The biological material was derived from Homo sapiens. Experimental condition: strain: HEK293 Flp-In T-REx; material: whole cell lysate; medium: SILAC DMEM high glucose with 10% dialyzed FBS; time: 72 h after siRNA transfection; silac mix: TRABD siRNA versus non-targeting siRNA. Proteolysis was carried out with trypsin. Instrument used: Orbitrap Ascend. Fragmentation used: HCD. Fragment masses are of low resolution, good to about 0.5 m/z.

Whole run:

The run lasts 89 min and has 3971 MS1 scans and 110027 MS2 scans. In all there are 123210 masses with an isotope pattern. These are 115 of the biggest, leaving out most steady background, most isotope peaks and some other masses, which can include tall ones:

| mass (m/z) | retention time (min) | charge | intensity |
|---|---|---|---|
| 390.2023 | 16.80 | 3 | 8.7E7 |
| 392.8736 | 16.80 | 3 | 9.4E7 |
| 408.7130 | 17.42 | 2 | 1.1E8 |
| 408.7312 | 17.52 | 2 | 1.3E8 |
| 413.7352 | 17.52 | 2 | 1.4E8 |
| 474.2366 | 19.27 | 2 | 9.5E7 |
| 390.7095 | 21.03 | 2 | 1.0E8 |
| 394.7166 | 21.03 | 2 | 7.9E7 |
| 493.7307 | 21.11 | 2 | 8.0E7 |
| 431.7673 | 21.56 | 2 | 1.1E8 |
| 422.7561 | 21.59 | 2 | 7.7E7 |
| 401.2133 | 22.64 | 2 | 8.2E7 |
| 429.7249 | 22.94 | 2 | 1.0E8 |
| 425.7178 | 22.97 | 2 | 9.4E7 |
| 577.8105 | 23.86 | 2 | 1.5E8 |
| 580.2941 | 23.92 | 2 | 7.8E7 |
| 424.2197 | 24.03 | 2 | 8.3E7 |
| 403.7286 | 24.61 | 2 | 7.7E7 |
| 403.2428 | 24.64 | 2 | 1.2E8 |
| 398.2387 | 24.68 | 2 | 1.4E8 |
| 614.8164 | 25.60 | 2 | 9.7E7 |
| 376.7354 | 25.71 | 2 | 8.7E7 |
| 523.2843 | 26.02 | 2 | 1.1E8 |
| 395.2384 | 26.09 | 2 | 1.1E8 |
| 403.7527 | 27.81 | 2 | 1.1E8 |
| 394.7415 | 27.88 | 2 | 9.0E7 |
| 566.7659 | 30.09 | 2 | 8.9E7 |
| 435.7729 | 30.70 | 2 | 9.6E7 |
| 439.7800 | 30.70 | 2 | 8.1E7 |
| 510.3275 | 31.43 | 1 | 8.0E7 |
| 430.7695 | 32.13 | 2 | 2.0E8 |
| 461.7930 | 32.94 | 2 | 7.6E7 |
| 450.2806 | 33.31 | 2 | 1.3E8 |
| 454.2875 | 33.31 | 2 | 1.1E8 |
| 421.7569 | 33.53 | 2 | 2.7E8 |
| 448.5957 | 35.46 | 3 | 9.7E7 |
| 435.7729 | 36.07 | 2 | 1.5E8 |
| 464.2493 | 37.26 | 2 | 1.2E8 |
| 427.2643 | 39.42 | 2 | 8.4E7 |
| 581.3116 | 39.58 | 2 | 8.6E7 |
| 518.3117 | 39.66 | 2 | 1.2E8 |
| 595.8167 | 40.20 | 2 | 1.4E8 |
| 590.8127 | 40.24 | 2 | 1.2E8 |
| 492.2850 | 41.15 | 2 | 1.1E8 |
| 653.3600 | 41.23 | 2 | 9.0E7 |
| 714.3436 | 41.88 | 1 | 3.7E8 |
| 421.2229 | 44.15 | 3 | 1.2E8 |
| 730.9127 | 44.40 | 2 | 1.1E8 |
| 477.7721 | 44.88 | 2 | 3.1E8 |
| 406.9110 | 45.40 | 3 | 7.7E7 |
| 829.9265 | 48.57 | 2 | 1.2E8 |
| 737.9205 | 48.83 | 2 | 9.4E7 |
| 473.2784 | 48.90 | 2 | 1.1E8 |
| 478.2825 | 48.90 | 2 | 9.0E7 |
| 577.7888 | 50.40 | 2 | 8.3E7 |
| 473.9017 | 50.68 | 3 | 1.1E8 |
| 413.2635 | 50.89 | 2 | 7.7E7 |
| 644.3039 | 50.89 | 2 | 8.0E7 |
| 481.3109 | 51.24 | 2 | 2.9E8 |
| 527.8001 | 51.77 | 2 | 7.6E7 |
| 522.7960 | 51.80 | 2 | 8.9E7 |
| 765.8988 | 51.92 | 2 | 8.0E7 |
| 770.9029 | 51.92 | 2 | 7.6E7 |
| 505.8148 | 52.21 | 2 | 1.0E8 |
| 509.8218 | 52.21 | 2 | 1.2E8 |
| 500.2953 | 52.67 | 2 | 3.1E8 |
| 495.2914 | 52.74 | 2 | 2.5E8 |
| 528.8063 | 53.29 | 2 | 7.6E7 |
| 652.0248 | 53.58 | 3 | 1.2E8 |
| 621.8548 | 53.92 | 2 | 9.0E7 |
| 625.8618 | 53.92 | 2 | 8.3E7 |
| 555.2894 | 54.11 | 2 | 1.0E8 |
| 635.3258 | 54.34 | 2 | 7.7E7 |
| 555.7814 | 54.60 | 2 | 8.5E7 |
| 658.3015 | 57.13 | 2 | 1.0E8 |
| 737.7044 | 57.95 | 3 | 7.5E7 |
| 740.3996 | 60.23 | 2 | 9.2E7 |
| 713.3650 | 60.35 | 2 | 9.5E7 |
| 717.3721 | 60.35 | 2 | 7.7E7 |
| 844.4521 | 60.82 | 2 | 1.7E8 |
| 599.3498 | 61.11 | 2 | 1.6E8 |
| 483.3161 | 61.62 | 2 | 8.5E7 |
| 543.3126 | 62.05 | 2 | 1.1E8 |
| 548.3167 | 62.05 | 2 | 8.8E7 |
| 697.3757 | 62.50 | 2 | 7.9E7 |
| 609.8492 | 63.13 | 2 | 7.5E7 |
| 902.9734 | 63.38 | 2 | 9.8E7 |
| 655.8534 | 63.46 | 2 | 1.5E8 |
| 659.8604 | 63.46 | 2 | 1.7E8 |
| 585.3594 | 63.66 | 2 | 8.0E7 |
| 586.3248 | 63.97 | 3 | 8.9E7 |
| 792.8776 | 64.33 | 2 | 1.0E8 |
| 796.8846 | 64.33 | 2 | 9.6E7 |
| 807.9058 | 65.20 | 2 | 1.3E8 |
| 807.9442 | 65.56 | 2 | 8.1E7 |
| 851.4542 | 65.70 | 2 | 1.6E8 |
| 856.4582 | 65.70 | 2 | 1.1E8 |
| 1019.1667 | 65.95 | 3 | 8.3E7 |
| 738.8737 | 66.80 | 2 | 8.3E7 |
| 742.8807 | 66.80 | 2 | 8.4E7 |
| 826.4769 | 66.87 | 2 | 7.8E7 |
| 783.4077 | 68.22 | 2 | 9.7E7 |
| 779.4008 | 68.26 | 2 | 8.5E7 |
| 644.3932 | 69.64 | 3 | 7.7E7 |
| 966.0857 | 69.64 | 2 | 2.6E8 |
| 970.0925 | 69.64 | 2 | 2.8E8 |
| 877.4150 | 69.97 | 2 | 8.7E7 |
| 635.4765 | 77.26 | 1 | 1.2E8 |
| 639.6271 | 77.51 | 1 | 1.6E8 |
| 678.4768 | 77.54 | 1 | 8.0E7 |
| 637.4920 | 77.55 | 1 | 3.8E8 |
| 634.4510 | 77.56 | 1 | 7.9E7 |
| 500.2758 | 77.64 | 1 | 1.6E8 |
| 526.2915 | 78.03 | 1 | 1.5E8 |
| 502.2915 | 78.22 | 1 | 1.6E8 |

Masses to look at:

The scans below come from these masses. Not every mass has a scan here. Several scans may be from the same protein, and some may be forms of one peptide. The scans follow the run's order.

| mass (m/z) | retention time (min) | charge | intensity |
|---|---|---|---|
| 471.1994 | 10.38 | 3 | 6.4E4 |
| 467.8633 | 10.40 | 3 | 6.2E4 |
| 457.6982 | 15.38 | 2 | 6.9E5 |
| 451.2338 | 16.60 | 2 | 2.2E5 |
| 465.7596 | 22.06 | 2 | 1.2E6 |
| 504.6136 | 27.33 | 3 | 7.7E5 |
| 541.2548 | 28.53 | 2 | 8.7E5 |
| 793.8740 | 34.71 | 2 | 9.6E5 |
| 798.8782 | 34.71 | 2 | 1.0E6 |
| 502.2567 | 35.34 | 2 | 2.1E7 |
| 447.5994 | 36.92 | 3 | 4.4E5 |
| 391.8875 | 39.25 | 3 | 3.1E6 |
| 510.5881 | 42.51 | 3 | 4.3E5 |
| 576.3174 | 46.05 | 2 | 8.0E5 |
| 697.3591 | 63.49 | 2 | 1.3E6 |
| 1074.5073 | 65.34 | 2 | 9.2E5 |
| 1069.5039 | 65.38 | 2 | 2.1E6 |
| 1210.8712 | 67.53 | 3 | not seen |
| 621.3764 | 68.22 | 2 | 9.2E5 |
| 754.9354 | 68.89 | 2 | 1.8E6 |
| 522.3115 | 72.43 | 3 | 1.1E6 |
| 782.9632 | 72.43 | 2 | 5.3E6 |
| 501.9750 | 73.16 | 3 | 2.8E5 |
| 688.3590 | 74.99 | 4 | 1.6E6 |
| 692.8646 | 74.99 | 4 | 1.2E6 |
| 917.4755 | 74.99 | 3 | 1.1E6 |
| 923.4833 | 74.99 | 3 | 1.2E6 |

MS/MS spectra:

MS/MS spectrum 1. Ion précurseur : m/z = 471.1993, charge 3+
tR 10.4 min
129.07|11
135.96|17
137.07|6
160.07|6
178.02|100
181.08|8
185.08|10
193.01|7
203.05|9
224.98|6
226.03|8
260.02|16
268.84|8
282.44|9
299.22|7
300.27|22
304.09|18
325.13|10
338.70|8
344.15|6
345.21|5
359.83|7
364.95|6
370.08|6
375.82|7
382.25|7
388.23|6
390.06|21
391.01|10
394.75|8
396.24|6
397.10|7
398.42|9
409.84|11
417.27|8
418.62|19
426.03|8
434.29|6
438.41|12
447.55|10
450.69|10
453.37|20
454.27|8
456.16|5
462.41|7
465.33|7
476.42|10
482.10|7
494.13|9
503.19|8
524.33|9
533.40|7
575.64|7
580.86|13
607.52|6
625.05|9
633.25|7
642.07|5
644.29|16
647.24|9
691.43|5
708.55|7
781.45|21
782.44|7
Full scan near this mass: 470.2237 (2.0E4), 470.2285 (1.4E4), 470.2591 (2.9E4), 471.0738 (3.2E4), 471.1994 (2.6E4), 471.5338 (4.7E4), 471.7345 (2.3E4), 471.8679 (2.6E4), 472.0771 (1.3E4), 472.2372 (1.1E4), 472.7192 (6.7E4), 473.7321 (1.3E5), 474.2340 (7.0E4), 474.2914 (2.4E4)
Fragment matches: y1 = 185.08, y2 = 300.27, y5 = 644.29, y6 = 781.45, y8(2+) = 503.19, y10(2+) = 642.07, b4 = 494.13, b2-H2O = 226.03, Imm-Y = 135.96, y6+i = 782.44
Proposed sequence: ENYSHHTQDDR(+10) 0.99

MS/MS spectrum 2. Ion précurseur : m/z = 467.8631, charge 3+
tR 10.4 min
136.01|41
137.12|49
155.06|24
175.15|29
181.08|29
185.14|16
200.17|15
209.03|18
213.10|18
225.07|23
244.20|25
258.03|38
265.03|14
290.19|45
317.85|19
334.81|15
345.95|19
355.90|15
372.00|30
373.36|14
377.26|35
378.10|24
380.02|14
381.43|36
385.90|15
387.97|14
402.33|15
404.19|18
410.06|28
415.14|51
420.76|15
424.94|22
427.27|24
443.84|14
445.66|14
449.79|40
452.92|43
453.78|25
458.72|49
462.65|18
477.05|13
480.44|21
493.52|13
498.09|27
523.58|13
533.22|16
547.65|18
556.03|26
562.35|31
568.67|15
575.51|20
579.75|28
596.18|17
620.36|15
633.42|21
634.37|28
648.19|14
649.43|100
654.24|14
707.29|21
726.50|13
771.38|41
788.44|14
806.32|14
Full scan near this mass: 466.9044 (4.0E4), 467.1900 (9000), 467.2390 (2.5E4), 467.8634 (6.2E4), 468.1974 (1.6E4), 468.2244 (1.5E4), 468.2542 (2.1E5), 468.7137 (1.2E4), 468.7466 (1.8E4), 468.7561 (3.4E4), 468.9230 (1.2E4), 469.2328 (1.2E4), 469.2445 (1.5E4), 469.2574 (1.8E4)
Compared with scan 1, this peptide measures about 10.01 Da lighter. Shifted by that mass: that scan's y1 to 175.15, y2 to 290.19, y5 to 634.37, y6 to 771.38.
Fragment matches: y1 = 175.15, y2 = 290.19, y4 = 533.22, y5 = 634.37, y5(2+) = 317.85, y6 = 771.38, y6(3+) = 258.03, y9(2+) = 579.75, b2 = 244.20, Imm-Y = 136.01
Proposed sequence: ENYSHHTQDDR 0.99

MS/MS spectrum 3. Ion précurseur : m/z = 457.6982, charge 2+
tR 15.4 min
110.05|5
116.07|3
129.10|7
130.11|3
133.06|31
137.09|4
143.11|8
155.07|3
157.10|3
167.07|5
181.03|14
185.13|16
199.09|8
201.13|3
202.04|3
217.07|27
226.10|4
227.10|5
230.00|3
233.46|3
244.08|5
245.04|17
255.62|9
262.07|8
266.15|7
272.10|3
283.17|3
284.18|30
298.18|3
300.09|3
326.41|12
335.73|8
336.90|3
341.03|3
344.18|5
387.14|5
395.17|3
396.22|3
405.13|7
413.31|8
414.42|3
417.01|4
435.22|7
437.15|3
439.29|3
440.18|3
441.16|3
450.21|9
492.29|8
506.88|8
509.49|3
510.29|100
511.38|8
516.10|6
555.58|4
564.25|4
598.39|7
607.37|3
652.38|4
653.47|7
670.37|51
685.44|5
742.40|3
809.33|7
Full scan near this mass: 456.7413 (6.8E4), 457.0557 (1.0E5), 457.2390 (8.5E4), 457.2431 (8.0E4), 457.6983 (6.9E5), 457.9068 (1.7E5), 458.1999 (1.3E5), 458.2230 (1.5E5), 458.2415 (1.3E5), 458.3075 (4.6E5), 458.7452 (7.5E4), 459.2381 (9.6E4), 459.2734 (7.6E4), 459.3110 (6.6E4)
Fragment matches: y1 = 185.13, y2 = 284.18, y3 = 413.31, y4 = 510.29, y4(2+) = 255.62, y5 = 670.37, y5(2+) = 335.73, b2 = 245.04, b3 = 405.13, y2-H2O = 266.15, y3-NH3 = 396.22, y4-H2O = 492.29, y5-H2O = 652.38, b2-H2O = 227.10, b3-H2O = 387.14, a2 = 217.07, y4+i = 511.38
Proposed sequence: DEC(cam)PEVR(+10) 0.99

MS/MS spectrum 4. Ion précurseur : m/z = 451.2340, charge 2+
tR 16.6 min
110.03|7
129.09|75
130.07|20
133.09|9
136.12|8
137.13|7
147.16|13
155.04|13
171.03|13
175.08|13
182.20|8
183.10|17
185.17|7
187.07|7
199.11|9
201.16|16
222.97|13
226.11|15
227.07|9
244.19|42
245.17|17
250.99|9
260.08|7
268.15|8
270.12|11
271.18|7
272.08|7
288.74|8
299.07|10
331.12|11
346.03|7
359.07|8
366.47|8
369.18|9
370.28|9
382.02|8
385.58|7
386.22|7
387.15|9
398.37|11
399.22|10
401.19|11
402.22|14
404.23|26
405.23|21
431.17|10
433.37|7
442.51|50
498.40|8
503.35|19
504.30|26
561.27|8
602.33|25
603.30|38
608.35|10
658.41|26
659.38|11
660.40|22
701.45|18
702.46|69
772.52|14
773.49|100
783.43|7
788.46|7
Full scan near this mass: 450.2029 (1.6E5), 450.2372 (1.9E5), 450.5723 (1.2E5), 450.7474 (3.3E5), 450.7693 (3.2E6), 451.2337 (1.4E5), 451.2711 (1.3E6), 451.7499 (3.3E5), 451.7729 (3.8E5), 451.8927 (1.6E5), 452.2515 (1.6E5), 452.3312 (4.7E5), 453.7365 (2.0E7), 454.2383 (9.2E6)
Fragment matches: y1 = 147.16, y6 = 658.41, y7 = 773.49, b3 = 359.07, y1-H2O = 129.09, b2-H2O = 226.11, a3 = 331.12, y2 or b2 = 244.19, precursor-H2O(2+) = 442.51, y6+i = 659.38
Proposed sequence: KDDGELPK 0.95

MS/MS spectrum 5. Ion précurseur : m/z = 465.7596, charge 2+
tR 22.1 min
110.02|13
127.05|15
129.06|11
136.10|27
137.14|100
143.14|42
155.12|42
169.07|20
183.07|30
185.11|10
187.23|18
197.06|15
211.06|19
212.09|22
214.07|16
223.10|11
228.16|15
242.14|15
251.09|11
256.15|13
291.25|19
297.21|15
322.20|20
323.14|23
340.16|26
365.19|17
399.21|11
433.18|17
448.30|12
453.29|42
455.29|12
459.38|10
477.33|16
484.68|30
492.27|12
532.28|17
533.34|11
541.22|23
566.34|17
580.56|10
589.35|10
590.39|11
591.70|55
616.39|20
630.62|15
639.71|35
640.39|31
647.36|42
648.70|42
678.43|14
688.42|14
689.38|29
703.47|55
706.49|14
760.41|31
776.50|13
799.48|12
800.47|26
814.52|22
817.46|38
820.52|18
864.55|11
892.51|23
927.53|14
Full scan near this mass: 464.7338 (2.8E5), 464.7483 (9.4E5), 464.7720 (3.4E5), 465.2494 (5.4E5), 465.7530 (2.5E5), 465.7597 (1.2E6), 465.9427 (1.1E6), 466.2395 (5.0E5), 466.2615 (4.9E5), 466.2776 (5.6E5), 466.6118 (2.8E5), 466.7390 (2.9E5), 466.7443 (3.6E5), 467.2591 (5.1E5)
Fragment matches: y1 = 155.12, y2 = 212.09, y3 = 340.16, y4 = 453.29, y5 = 616.39, y6 = 703.47, y7 = 817.46, b2 = 228.16, b7 = 776.50, y1-H2O = 137.14, y3-H2O = 322.20, y3-NH3 = 323.14, b2-NH3 = 211.06, b3-H2O = 297.21, Imm-Y = 136.10
Proposed sequence: LNSYIQGK(+8) 0.99

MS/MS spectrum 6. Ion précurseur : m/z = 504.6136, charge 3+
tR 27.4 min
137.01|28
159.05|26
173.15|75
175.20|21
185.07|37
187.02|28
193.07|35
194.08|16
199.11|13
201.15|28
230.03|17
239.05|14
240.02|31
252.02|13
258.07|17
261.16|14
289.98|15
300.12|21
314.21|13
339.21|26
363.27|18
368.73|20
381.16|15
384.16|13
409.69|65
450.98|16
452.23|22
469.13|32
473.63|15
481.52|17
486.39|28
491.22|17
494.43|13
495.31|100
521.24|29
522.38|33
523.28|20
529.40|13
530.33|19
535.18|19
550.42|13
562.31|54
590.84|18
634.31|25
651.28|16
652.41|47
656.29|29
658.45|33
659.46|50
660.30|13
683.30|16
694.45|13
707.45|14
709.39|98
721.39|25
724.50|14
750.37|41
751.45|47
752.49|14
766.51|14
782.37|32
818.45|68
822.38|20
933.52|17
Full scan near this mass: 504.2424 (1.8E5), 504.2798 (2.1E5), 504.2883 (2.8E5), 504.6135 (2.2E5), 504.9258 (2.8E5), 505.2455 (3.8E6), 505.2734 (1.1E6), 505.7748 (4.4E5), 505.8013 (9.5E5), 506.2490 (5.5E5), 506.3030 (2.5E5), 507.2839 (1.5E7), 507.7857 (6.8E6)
Fragment matches: y1 = 185.07, y3 = 384.16, y4 = 521.24, y4(2+) = 261.16, y5 = 634.31, y6 = 721.39, y7 = 818.45, y7(2+) = 409.69, y8 = 933.52, y9(2+) = 535.18, y11(2+) = 656.29, b2 = 201.15, b3 = 314.21, b6 = 694.45, a2 = 173.15
Proposed sequence: SILEK(+8)DPSIHQAR(+10) 0.99

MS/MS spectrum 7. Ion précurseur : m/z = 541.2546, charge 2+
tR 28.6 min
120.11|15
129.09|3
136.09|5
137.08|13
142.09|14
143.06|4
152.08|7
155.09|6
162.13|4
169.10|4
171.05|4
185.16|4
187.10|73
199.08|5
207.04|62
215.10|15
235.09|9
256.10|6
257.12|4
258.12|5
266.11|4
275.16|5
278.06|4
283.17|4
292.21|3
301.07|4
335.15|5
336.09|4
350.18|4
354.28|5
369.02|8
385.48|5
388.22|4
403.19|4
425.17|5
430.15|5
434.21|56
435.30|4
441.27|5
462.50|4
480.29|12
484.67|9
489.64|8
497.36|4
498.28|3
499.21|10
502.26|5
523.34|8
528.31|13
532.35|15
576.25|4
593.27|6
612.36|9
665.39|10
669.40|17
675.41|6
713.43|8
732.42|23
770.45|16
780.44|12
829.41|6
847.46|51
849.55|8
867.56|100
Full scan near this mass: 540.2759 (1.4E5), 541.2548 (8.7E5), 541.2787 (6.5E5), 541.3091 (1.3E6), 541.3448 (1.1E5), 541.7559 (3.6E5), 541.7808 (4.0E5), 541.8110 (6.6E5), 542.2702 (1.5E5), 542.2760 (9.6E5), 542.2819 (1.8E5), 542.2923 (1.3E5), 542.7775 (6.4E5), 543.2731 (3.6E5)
Fragment matches: y1 = 155.09, y2 = 283.17, y3 = 354.28, y4 = 441.27, y5 = 528.31, y6 = 675.41, y7 = 732.42, y8 = 847.46, b2 = 235.09, b3 = 350.18, y1-H2O = 137.08, y2-NH3 = 266.11, y8-H2O = 829.41, a2 = 207.04, precursor-H2O(2+) = 532.35, Imm-F = 120.11
Proposed sequence: SFDGFSSAQK(+8) 0.99

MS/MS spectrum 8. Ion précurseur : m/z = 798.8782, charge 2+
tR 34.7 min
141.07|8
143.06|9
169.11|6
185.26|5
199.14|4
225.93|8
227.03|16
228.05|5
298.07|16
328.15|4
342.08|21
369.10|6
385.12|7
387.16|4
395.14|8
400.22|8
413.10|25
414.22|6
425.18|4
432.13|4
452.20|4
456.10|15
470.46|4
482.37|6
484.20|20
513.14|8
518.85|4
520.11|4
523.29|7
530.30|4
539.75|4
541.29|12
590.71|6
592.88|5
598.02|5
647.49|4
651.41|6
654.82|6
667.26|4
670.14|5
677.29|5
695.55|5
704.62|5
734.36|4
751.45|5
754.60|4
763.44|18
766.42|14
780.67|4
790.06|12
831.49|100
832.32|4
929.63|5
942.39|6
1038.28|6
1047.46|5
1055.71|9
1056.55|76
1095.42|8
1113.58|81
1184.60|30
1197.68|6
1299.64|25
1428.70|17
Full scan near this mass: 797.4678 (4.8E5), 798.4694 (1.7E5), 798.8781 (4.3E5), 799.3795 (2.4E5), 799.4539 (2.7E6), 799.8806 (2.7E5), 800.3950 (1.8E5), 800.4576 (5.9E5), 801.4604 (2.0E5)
Fragment matches: y1 = 185.26, y5 = 677.29, y6 = 734.36, y7 = 831.49, y9 = 1056.55, y10 = 1113.58, y11 = 1184.60, y11(2+) = 592.88, y12 = 1299.64, y13 = 1428.70, y14(2+) = 763.44, b2 = 169.11, b3 = 298.07, b4 = 413.10, b5 = 484.20, b6 = 541.29, b8 = 766.42, y8-NH3 = 942.39, b4-H2O = 395.14, b6-H2O = 523.29, a2 = 141.07, a4 = 385.12, a5 = 456.10, a6 = 513.14, precursor-H2O(2+) = 790.06, b4+i = 414.22, y7+i = 832.32
Proposed sequence: APEDAGPQPGSYEIR(+10) 0.99

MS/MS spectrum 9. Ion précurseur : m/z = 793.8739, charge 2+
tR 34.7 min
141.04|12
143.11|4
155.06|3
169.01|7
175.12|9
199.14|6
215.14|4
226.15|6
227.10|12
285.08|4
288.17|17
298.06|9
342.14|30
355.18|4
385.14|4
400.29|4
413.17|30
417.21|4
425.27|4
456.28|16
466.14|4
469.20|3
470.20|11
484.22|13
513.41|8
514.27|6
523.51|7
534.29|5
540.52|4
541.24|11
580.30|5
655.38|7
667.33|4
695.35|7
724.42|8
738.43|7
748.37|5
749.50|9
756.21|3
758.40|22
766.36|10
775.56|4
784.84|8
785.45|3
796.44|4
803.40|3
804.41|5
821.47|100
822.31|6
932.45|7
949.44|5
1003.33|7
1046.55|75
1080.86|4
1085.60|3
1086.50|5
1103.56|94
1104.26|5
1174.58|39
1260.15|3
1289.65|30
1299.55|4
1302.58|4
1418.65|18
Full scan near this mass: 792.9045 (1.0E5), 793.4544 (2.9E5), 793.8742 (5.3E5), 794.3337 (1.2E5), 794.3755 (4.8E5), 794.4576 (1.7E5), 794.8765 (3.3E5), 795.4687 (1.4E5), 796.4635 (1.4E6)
Compared with scan 8, the neutral mass is about 10.01 Da lighter. The peaks in common include that scan's b2, b3, b4, b5, b6 and b8. Shifted by that mass: scan 8's y1 to 175.12, y5 to 667.33, y6 to 724.42, y7 to 821.47, y9 to 1046.55.
Fragment matches: y1 = 175.12, y2 = 288.17, y3 = 417.21, y4 = 580.30, y5 = 667.33, y6 = 724.42, y7 = 821.47, y8 = 949.44, y9 = 1046.55, y10 = 1103.56, y11 = 1174.58, y12 = 1289.65, y13 = 1418.65, y14(2+) = 758.40, b2 = 169.01, b3 = 298.06, b4 = 413.17, b5 = 484.22, b6 = 541.24, b8 = 766.36, b13 = 1299.55, y3-NH3 = 400.29, y7-H2O = 803.40, y7-NH3 = 804.41, y8-NH3 = 932.45, y10-H2O = 1085.60, y10-NH3 = 1086.50, y14-H2O(2+) = 749.50, b5-H2O = 466.14, b8-H2O = 748.37, a2 = 141.04, a4 = 385.14, a5 = 456.28, a8 = 738.43, precursor-H2O(2+) = 784.84, y7+i = 822.31
Proposed sequence: APEDAGPQPGSYEIR 0.99

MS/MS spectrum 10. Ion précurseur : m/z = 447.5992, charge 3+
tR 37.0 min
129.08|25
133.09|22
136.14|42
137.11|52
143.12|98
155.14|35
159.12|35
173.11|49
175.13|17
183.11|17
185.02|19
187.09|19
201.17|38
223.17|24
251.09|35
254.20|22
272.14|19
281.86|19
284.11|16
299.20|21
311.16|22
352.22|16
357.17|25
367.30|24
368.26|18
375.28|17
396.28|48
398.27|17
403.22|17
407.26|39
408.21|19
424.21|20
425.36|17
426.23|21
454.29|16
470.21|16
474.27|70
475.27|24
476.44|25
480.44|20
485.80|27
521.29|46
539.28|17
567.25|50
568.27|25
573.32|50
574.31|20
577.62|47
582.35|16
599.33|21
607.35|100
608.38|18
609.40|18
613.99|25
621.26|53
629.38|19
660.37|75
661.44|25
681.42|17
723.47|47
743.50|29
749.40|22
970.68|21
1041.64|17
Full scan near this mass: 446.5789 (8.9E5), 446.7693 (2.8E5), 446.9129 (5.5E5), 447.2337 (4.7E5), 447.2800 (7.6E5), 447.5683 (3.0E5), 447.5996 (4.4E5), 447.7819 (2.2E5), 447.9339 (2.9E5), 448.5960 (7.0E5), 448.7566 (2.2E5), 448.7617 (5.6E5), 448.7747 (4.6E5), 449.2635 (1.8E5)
Fragment matches: y1 = 155.14, y3 = 299.20, y4 = 396.28, y6 = 607.35, y7 = 743.50, y9 = 970.68, y9(2+) = 485.80, y10 = 1041.64, y10(2+) = 521.29, y11(2+) = 577.62, y12(2+) = 621.26, b2 = 187.09, y1-H2O = 137.11, a2 = 159.12, a3 = 272.14, y6+i = 608.38
Proposed sequence: VSLANLK(+8)PNPGSK(+8) 0.99

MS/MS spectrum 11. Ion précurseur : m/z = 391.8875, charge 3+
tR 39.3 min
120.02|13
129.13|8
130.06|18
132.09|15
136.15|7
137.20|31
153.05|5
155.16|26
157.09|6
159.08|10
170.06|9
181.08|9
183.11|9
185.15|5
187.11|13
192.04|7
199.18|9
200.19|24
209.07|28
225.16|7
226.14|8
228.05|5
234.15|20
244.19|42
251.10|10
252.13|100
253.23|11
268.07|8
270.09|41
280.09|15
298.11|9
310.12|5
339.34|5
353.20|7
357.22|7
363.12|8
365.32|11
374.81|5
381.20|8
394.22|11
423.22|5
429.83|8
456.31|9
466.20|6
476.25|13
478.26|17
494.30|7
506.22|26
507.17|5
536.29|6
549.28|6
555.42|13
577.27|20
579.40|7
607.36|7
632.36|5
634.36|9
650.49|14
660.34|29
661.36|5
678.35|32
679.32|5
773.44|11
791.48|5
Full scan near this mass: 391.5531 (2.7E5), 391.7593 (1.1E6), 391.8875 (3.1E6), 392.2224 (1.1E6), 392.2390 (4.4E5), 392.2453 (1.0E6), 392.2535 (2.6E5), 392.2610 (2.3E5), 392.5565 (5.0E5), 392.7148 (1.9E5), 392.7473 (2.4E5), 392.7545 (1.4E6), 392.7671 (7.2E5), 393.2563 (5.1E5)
Fragment matches: y1 = 155.16, y2 = 252.13, y3 = 365.32, y4 = 478.26, y5 = 579.40, y6 = 650.49, y7(2+) = 394.22, y8(2+) = 429.83, y1-H2O = 137.20, y2-H2O = 234.15, b4-H2O = 506.22, b5-H2O = 577.27, b6-H2O = 678.35, b7-H2O = 791.48, b2-H2O or b5(2+) = 298.11, Imm-W = 159.08, b4-H2O+i = 507.17, b6-H2O+i = 679.32
Proposed sequence: EWAHATIIPK(+8) 0.99

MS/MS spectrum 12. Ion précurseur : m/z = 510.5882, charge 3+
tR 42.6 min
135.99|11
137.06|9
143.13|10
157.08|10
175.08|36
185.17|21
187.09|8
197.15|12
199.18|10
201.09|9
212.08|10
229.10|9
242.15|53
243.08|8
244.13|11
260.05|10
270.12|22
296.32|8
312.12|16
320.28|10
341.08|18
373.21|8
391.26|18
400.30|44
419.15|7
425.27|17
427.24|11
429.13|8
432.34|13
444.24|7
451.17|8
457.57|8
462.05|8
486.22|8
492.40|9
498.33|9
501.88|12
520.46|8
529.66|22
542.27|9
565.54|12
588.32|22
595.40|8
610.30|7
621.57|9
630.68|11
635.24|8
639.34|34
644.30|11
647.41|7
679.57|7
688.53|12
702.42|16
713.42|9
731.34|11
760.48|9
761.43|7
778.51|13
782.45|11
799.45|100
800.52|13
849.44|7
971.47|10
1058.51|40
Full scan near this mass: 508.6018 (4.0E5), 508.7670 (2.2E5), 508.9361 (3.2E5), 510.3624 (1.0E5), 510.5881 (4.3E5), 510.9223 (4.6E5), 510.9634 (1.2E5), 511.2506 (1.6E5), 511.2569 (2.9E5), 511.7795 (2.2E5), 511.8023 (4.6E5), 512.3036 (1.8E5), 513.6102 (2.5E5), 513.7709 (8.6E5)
Fragment matches: y1 = 175.08, y2 = 312.12, y3 = 425.27, y4 = 588.32, y5 = 702.42, y6 = 799.45, y6(2+) = 400.30, y8 = 971.47, y8(2+) = 486.22, y9 = 1058.51, y9(2+) = 529.66, y10(2+) = 595.40, y11(2+) = 630.68, b2 = 270.12, b3 = 341.08, b7 = 731.34, a2 = 242.15, a4 = 444.24, b1 or y1-H2O = 157.08, Imm-Y = 135.99, y6+i = 800.52
Proposed sequence: (cam)-VLAMSGDPNYLHR 0.70

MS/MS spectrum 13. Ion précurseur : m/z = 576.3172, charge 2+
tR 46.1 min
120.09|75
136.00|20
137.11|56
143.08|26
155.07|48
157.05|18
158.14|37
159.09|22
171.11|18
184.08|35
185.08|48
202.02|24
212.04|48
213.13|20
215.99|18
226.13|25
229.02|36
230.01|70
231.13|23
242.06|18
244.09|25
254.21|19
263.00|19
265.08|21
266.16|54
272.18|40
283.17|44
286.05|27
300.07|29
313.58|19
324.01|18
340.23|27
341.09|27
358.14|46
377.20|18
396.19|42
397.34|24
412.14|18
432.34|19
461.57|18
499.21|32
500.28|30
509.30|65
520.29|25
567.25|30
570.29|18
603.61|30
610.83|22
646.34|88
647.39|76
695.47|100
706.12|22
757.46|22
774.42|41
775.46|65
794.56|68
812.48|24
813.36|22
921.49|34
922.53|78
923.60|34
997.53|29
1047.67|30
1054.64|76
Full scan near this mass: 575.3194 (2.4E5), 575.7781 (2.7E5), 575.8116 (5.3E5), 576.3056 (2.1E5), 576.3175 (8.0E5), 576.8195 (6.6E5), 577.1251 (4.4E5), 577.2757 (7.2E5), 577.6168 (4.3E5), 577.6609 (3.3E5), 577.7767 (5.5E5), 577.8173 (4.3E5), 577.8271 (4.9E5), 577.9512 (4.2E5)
Fragment matches: y1 = 155.07, y2 = 283.17, y3 = 396.19, y4 = 509.30, y5 = 695.47, y6 = 794.56, b2 = 229.02, b3 = 358.14, b8 = 997.53, y1-H2O = 137.11, y2-H2O = 265.08, b2-NH3 = 212.04, precursor-H2O(2+) = 567.25, Imm-W = 159.09
Proposed sequence: NNEVWLIQK(+8) 0.99

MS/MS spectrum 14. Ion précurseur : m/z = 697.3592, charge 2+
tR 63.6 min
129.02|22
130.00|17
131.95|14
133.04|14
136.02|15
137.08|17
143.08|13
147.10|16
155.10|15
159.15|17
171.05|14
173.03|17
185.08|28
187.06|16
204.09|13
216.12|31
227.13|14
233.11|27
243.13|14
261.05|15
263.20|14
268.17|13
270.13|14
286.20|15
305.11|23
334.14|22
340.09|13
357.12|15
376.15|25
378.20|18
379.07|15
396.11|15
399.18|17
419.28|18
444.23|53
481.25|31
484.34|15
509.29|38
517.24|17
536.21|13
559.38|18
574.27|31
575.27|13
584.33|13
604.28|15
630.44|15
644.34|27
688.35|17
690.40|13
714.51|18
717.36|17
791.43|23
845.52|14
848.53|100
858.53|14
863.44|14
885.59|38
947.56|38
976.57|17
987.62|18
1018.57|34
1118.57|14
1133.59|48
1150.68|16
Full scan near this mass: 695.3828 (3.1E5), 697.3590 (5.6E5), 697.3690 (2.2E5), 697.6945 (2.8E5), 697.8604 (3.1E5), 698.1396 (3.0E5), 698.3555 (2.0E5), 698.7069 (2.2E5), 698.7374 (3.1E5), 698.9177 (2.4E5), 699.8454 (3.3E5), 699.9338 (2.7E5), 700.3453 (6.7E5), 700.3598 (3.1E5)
Fragment matches: y1 = 185.08, y5 = 644.34, y6 = 791.43, y7 = 848.53, y8 = 947.56, y9 = 1018.57, y10 = 1133.59, b2 = 261.05, b3 = 376.15, y3-H2O = 378.20, b2-H2O = 243.13, a2 = 233.11, a4 = 419.28, y3 or y6(2+) = 396.11, precursor-H2O(2+) = 688.35
Proposed sequence: IFDAVGFTFPNR(+10) 0.99

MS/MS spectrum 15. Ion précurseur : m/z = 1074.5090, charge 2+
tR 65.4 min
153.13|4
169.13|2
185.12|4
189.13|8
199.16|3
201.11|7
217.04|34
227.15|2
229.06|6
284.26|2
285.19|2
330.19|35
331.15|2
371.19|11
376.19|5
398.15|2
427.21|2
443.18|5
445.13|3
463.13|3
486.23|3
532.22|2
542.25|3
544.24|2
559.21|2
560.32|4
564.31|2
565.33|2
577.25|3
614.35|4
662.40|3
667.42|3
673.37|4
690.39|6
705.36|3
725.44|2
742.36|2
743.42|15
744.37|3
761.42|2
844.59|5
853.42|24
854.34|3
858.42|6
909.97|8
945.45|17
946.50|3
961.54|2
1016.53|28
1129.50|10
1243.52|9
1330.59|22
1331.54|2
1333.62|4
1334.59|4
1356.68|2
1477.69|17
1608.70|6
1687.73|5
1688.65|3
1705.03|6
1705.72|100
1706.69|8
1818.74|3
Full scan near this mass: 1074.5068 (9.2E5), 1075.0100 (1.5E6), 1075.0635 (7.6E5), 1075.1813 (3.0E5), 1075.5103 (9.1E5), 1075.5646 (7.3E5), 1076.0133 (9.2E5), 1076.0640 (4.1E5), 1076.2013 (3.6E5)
Fragment matches: y1 = 185.12, y2 = 284.26, y3 = 371.19, y4 = 486.23, y5 = 614.35, y6 = 743.42, y7 = 858.42, y8 = 945.45, y9 = 1016.53, y10 = 1129.50, y11 = 1243.52, y12 = 1330.59, y13 = 1477.69, y14 = 1608.70, y15 = 1705.72, y15(2+) = 853.42, y16 = 1818.74, y16(2+) = 909.97, b2 = 217.04, b3 = 330.19, b4 = 443.18, y6-H2O = 725.44, y15-H2O = 1687.73, b2-H2O = 199.16, a2 = 189.13, y6+i = 744.37, y8+i = 946.50, y12+i = 1331.54, y15+i = 1706.69
Proposed sequence: SEIIPMFSNLASDEQDSVR(+10) 0.99

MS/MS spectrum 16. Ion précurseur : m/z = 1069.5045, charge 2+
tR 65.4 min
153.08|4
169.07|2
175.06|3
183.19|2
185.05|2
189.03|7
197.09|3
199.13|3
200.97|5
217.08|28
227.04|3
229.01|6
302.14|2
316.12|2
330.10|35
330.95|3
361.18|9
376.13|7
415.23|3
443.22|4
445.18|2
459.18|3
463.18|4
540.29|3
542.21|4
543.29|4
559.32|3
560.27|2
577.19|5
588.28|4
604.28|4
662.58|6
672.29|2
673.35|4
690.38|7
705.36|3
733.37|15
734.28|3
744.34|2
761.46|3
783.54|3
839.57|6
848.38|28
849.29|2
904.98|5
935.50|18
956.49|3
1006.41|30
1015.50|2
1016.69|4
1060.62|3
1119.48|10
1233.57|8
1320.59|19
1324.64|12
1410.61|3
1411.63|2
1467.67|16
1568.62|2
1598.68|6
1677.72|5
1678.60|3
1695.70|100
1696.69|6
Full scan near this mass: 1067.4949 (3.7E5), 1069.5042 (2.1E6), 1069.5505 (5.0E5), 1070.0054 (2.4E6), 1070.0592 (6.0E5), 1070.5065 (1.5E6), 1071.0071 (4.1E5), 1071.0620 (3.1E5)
Against scan 15, the neutral mass is about 10.01 Da lighter. Recurring here: that scan's b2, b3 and b4. Shifted by that mass: that scan's y1 to 175.06, y3 to 361.18, y5 to 604.28, y6 to 733.37, y7 to 848.38.
Fragment matches: y1 = 175.06, y3 = 361.18, y5 = 604.28, y6 = 733.37, y7 = 848.38, y8 = 935.50, y9 = 1006.41, y10 = 1119.48, y11 = 1233.57, y12 = 1320.59, y13 = 1467.67, y14 = 1598.68, y15 = 1695.70, y16(2+) = 904.98, b2 = 217.08, b3 = 330.10, b4 = 443.22, b5 = 540.29, y4-NH3 = 459.18, y15-H2O = 1677.72, b2-H2O = 199.13, a2 = 189.03, a3 = 302.14, a4 = 415.23, precursor-H2O(2+) = 1060.62, y7+i = 849.29, y15-H2O+i = 1678.60, y15+i = 1696.69
Proposed sequence: SEIIPMFSNLASDEQDSVR 0.99

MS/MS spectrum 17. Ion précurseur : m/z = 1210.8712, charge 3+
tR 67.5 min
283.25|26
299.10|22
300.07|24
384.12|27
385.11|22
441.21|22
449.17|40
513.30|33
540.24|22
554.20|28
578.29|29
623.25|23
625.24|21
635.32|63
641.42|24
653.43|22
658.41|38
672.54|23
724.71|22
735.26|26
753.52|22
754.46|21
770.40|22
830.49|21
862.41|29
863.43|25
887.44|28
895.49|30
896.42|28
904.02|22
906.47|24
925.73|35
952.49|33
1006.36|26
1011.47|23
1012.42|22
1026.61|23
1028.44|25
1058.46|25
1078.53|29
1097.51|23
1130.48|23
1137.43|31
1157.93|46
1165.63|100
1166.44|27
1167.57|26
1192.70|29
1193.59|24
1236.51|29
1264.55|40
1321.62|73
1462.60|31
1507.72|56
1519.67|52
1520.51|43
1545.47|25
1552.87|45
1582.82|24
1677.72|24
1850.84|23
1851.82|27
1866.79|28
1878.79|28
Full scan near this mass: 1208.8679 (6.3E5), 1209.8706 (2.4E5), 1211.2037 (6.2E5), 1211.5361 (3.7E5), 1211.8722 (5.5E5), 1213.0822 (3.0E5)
Fragment matches: y3 = 449.17, y4 = 578.29, y5 = 635.32, y7 = 862.41, y9 = 1078.53, y10 = 1165.63, y11 = 1264.55, y12 = 1321.62, y14 = 1507.72, y16 = 1677.72, y19(2+) = 1026.61, b11 = 1137.43, b19(2+) = 1006.36, b31-H2O(2+) = 1582.82, y10+i = 1166.44
Proposed sequence: TDADSESDNSDNNTIFVQGLGEGVSTDQVGEFFK(+8) 0.90

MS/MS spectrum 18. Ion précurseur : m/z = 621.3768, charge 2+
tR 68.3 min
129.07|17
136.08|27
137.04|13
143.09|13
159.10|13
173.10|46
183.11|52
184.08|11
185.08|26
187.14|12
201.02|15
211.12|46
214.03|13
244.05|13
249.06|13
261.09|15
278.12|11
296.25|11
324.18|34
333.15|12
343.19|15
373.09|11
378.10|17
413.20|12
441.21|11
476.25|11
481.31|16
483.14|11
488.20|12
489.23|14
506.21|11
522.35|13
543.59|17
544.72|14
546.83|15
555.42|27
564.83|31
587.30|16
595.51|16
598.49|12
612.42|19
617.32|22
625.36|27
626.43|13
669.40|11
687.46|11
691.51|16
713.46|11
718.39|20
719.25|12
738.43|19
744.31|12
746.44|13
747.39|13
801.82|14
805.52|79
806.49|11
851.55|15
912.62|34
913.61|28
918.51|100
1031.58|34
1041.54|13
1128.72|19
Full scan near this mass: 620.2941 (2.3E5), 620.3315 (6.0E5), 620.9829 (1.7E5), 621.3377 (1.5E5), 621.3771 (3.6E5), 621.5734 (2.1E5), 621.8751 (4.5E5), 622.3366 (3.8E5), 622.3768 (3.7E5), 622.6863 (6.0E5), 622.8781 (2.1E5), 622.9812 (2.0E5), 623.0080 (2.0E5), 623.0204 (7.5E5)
Fragment matches: y1 = 185.08, y5 = 617.32, y6 = 718.39, y7 = 805.52, y8 = 918.51, y9 = 1031.58, y10 = 1128.72, y10(2+) = 564.83, b2 = 211.12, b3 = 324.18, b6 = 625.36, b5-H2O = 506.21, a2 = 183.11, a3 = 296.25, precursor-H2O(2+) = 612.42, b6+i = 626.43, y6+i = 719.25, y7+i = 806.49
Proposed sequence: IPILSTFLTAR(+10) 0.99

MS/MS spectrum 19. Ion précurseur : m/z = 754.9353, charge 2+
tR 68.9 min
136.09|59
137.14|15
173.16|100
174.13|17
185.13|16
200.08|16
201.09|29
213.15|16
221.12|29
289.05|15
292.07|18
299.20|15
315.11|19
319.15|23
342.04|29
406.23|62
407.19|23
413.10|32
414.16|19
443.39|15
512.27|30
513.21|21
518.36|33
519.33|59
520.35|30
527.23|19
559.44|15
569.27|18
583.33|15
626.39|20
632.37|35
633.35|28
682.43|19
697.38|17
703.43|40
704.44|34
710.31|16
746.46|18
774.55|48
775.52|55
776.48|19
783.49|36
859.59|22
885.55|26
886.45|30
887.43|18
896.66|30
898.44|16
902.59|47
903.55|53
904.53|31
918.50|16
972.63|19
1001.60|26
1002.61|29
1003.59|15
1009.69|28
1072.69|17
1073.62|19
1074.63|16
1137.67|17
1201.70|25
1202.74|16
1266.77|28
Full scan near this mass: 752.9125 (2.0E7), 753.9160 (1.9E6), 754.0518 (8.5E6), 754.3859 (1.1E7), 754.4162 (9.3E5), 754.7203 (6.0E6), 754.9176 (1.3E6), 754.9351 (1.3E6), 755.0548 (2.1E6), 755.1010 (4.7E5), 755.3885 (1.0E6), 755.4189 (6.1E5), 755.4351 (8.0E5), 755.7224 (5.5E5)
Fragment matches: y1 = 185.13, y5 = 569.27, y6 = 682.43, y6(2+) = 342.04, y7 = 783.49, y8 = 896.66, y9 = 1009.69, y10 = 1137.67, y11 = 1266.77
Proposed sequence: NQEQLLTLASILR(+10) 0.80

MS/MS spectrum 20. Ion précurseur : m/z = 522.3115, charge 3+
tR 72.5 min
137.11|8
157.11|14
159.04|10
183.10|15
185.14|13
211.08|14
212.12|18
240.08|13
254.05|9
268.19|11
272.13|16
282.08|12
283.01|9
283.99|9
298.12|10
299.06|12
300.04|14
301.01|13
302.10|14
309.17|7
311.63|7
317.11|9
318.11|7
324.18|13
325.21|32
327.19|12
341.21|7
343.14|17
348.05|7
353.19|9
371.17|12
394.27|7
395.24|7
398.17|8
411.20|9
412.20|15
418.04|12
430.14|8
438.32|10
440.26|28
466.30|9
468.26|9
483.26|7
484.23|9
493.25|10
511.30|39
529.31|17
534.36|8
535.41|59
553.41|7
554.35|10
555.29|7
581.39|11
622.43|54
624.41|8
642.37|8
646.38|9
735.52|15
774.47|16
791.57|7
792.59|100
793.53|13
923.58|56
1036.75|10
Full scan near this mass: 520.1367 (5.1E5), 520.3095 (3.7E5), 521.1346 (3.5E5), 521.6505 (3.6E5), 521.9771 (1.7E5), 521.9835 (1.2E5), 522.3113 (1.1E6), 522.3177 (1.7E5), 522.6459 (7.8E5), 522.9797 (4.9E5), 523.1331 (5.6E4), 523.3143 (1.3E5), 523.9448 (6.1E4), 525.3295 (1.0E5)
Fragment matches: y2 = 212.12, y3 = 325.21, y4 = 438.32, y5 = 535.41, y5(2+) = 268.19, y6 = 622.43, y6(2+) = 311.63, y7 = 735.52, y8 = 792.59, y9 = 923.58, y10 = 1036.75, b2 = 159.04, b3 = 272.13, b4 = 343.14, b5 = 430.14, b6 = 529.31, b7 = 642.37, y1-H2O = 137.11, y8-H2O = 774.47, b5-H2O = 412.20, b6-H2O = 511.30, b7-H2O = 624.41, y8+i = 793.53
Proposed sequence: SALASVIMGLSPILGK(+8) 0.99

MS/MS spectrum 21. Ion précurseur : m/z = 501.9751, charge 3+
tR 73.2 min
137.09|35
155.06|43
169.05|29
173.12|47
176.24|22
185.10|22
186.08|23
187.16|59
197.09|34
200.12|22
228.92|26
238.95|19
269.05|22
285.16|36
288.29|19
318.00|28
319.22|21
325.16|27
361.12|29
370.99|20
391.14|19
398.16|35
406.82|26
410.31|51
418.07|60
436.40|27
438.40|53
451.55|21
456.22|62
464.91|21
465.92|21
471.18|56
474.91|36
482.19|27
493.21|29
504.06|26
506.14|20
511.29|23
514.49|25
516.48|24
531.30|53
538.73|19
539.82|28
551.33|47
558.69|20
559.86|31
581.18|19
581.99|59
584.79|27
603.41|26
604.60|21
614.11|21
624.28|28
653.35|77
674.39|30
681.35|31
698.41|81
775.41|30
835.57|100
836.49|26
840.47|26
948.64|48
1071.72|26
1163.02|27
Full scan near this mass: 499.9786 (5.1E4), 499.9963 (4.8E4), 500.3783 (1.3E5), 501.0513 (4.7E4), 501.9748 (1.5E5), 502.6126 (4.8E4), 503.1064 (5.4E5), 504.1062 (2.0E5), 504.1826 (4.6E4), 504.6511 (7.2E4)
Fragment matches: y1 = 155.06, y3 = 325.16, y4 = 438.40, y5 = 551.33, y6 = 698.41, y7 = 835.57, y7(2+) = 418.07, y8 = 948.64, y8(2+) = 474.91, y9(2+) = 531.30, y10(2+) = 581.99, b3 = 228.92, y1-H2O = 137.09, y7+i = 836.49
Proposed sequence: GGNLTLLHFLLGLK(+8) 0.99

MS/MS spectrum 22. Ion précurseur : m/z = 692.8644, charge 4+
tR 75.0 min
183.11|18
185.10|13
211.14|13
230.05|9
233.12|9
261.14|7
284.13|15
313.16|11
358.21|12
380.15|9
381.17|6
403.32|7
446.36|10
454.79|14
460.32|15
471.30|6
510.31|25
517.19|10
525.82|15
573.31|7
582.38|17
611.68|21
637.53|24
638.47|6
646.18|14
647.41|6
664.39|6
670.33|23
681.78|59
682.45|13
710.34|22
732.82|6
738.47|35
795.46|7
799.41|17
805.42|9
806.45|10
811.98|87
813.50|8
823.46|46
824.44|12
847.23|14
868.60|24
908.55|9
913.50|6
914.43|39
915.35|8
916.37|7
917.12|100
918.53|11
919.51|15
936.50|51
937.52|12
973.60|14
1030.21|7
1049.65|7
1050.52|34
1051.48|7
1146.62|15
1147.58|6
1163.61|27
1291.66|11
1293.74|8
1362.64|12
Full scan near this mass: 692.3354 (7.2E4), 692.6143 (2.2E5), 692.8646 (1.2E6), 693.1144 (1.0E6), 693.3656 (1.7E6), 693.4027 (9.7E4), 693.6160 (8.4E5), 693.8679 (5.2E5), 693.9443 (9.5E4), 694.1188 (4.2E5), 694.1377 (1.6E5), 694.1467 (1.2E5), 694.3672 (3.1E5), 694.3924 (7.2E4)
Against scan 3, the neutral mass is about 1854.05 Da heavier. Shared peaks include that scan's y1, y2, y4 and y5.
Fragment matches: y1 = 185.10, y2 = 284.13, y4 = 510.31, y5 = 670.33, y6 = 799.41, y7 = 914.43, y8 = 1050.52, y8(2+) = 525.82, y9 = 1163.61, y9(2+) = 582.38, y10 = 1291.66, y11 = 1362.64, y11(2+) = 681.78, y12(2+) = 738.47, y13(2+) = 811.98, y14(2+) = 868.60, y15(2+) = 917.12, y15(3+) = 611.68, y16(2+) = 973.60, y17(2+) = 1030.21, y18(3+) = 732.82, y20(3+) = 813.50, y21(3+) = 847.23, b2 = 230.05, b5 = 573.31, b6 = 710.34, b7 = 823.46, b8 = 936.50, b10 = 1146.62, b11 = 1293.74, b3-H2O = 313.16, b7-H2O = 805.42, b7-NH3 = 806.45, b8-H2O = 918.53, a7 = 795.46, b7+i = 824.44, y7+i = 915.35, b8+i = 937.52, y8+i = 1051.48, b10+i = 1147.58
Proposed sequence: DNTIEHLLPLFLAQLK(+8)DEC(cam)PEVR(+10) 0.99

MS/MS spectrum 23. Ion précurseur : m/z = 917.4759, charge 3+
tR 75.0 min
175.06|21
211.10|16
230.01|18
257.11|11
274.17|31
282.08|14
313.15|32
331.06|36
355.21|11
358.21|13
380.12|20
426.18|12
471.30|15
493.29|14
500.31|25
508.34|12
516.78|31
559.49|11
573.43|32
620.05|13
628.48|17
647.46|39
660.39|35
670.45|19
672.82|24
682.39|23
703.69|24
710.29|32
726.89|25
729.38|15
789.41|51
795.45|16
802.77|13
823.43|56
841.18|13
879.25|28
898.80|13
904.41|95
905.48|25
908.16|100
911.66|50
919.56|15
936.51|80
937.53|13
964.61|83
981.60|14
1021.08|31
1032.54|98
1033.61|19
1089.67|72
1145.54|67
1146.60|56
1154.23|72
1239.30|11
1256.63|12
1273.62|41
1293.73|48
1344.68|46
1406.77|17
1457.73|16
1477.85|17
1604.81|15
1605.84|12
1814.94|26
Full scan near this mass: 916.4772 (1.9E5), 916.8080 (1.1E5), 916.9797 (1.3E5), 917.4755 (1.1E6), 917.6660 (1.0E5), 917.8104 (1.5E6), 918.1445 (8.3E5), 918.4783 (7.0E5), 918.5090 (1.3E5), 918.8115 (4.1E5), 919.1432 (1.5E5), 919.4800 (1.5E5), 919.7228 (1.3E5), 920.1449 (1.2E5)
Relative to scan 22, this peptide measures about 18.02 Da lighter. Recurring here: scan 22's b2, b6, b7, b8 and b11. Moved by the same mass, divided by the ion's charge: scan 22's y8 to 1032.54, y8(2+) to 516.78, y9 to 1145.54, y10 to 1273.62, y11 to 1344.68.
Fragment matches: y1 = 175.06, y2 = 274.17, y4 = 500.31, y5 = 660.39, y6 = 789.41, y7 = 904.41, y8 = 1032.54, y8(2+) = 516.78, y9 = 1145.54, y10 = 1273.62, y11 = 1344.68, y11(2+) = 672.82, y12 = 1457.73, y12(2+) = 729.38, y13 = 1604.81, y15 = 1814.94, y15(2+) = 908.16, y16(2+) = 964.61, y17(2+) = 1021.08, y18(2+) = 1089.67, y18(3+) = 726.89, y19(2+) = 1154.23, y21(3+) = 841.18, y22(3+) = 879.25, b2 = 230.01, b3 = 331.06, b6 = 710.29, b7 = 823.43, b8 = 936.51, b11 = 1293.73, b11(2+) = 647.46, b12 = 1406.77, b13 = 1477.85, b17(2+) = 981.60, b21(2+) = 1239.30, y2-NH3 = 257.11, y10-NH3 = 1256.63, b3-H2O = 313.15, b4-H2O = 426.18, b8-NH3 = 919.56, a6 = 682.39, a7 = 795.45, precursor-H2O(3+) = 911.66, y7+i = 905.48, b8+i = 937.53
Proposed sequence: DNTIEHLLPLFLAQLKDEC(cam)PEVR 0.99

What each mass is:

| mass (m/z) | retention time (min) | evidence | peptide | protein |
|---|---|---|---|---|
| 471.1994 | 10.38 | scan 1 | ENYSHHTQDDR(+10) | TAF15 |
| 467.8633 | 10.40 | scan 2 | ENYSHHTQDDR | TAF15 |
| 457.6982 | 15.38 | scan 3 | DEC(cam)PEVR(+10) | PPP2R1A |
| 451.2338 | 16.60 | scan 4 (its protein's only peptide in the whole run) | KDDGELPK | ROBO1 (rests on one peptide) |
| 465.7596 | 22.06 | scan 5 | LNSYIQGK(+8) | HEBP2 |
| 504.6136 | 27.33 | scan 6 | SILEK(+8)DPSIHQAR(+10) | TTC1 |
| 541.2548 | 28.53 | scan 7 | SFDGFSSAQK(+8) | HEBP2 |
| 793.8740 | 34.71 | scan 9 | APEDAGPQPGSYEIR | HEBP2 |
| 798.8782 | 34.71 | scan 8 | APEDAGPQPGSYEIR(+10) | HEBP2 |
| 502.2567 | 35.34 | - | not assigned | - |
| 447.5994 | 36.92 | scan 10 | VSLANLK(+8)PNPGSK(+8) | MRPL15 |
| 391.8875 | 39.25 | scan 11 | EWAHATIIPK(+8) | PPP2R1A |
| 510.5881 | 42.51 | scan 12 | (cam)-VLAMSGDPNYLHR (uncertain) | PPP2R1A, if the peptide is right |
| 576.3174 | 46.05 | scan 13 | NNEVWLIQK(+8) | HEBP2 |
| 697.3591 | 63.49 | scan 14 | IFDAVGFTFPNR(+10) | NCDN |
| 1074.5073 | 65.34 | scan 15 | SEIIPMFSNLASDEQDSVR(+10) | PPP2R1A |
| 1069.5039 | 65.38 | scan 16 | SEIIPMFSNLASDEQDSVR | PPP2R1A |
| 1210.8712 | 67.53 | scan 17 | TDADSESDNSDNNTIFVQGLGEGVSTDQVGEFFK(+8) | TAF15 |
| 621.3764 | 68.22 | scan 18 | IPILSTFLTAR(+10) | NCDN |
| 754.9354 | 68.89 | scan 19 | NQEQLLTLASILR(+10) (uncertain) | HEBP2, if the peptide is right |
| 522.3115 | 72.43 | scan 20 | SALASVIMGLSPILGK(+8) | PPP2R1A |
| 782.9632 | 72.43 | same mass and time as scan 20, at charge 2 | SALASVIMGLSPILGK(+8) | PPP2R1A |
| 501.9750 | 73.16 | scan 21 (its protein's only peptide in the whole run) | GGNLTLLHFLLGLK(+8) | URB1 (rests on one peptide) |
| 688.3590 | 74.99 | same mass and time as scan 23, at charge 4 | DNTIEHLLPLFLAQLKDEC(cam)PEVR | PPP2R1A |
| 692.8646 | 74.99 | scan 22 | DNTIEHLLPLFLAQLK(+8)DEC(cam)PEVR(+10) | PPP2R1A |
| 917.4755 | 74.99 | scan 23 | DNTIEHLLPLFLAQLKDEC(cam)PEVR | PPP2R1A |
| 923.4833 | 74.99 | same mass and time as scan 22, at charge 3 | DNTIEHLLPLFLAQLK(+8)DEC(cam)PEVR(+10) | PPP2R1A |

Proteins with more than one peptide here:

- Scans 1, 2 and 17: 2 peptides of TATA-binding protein-associated factor 2N (TAF15, Q92804). These scans cover residues 154-164 and 222-255 of its 592 residues.
- Scans 3, 11, 15, 16, 20, 22 and 23: 5 peptides of Serine/threonine-protein phosphatase 2A 65 kDa regulatory subunit A alpha isoform (PPP2R1A, P30153). These scans cover residues 203-221, 343-381 and 476-485 of its 589 residues. Scan 12 may belong here too.
- Scans 5, 7, 8, 9 and 13: 4 peptides of Heme-binding protein 2 (HEBP2, Q9Y5Z4). These scans cover residues 27-41, 69-76, 141-150 and 189-197 of its 205 residues. Scan 19 may belong here too.
- Scans 14 and 18: 2 peptides of Neurochondrin (NCDN, Q9UBB6). These scans cover residues 76-87 and 130-140 of its 729 residues.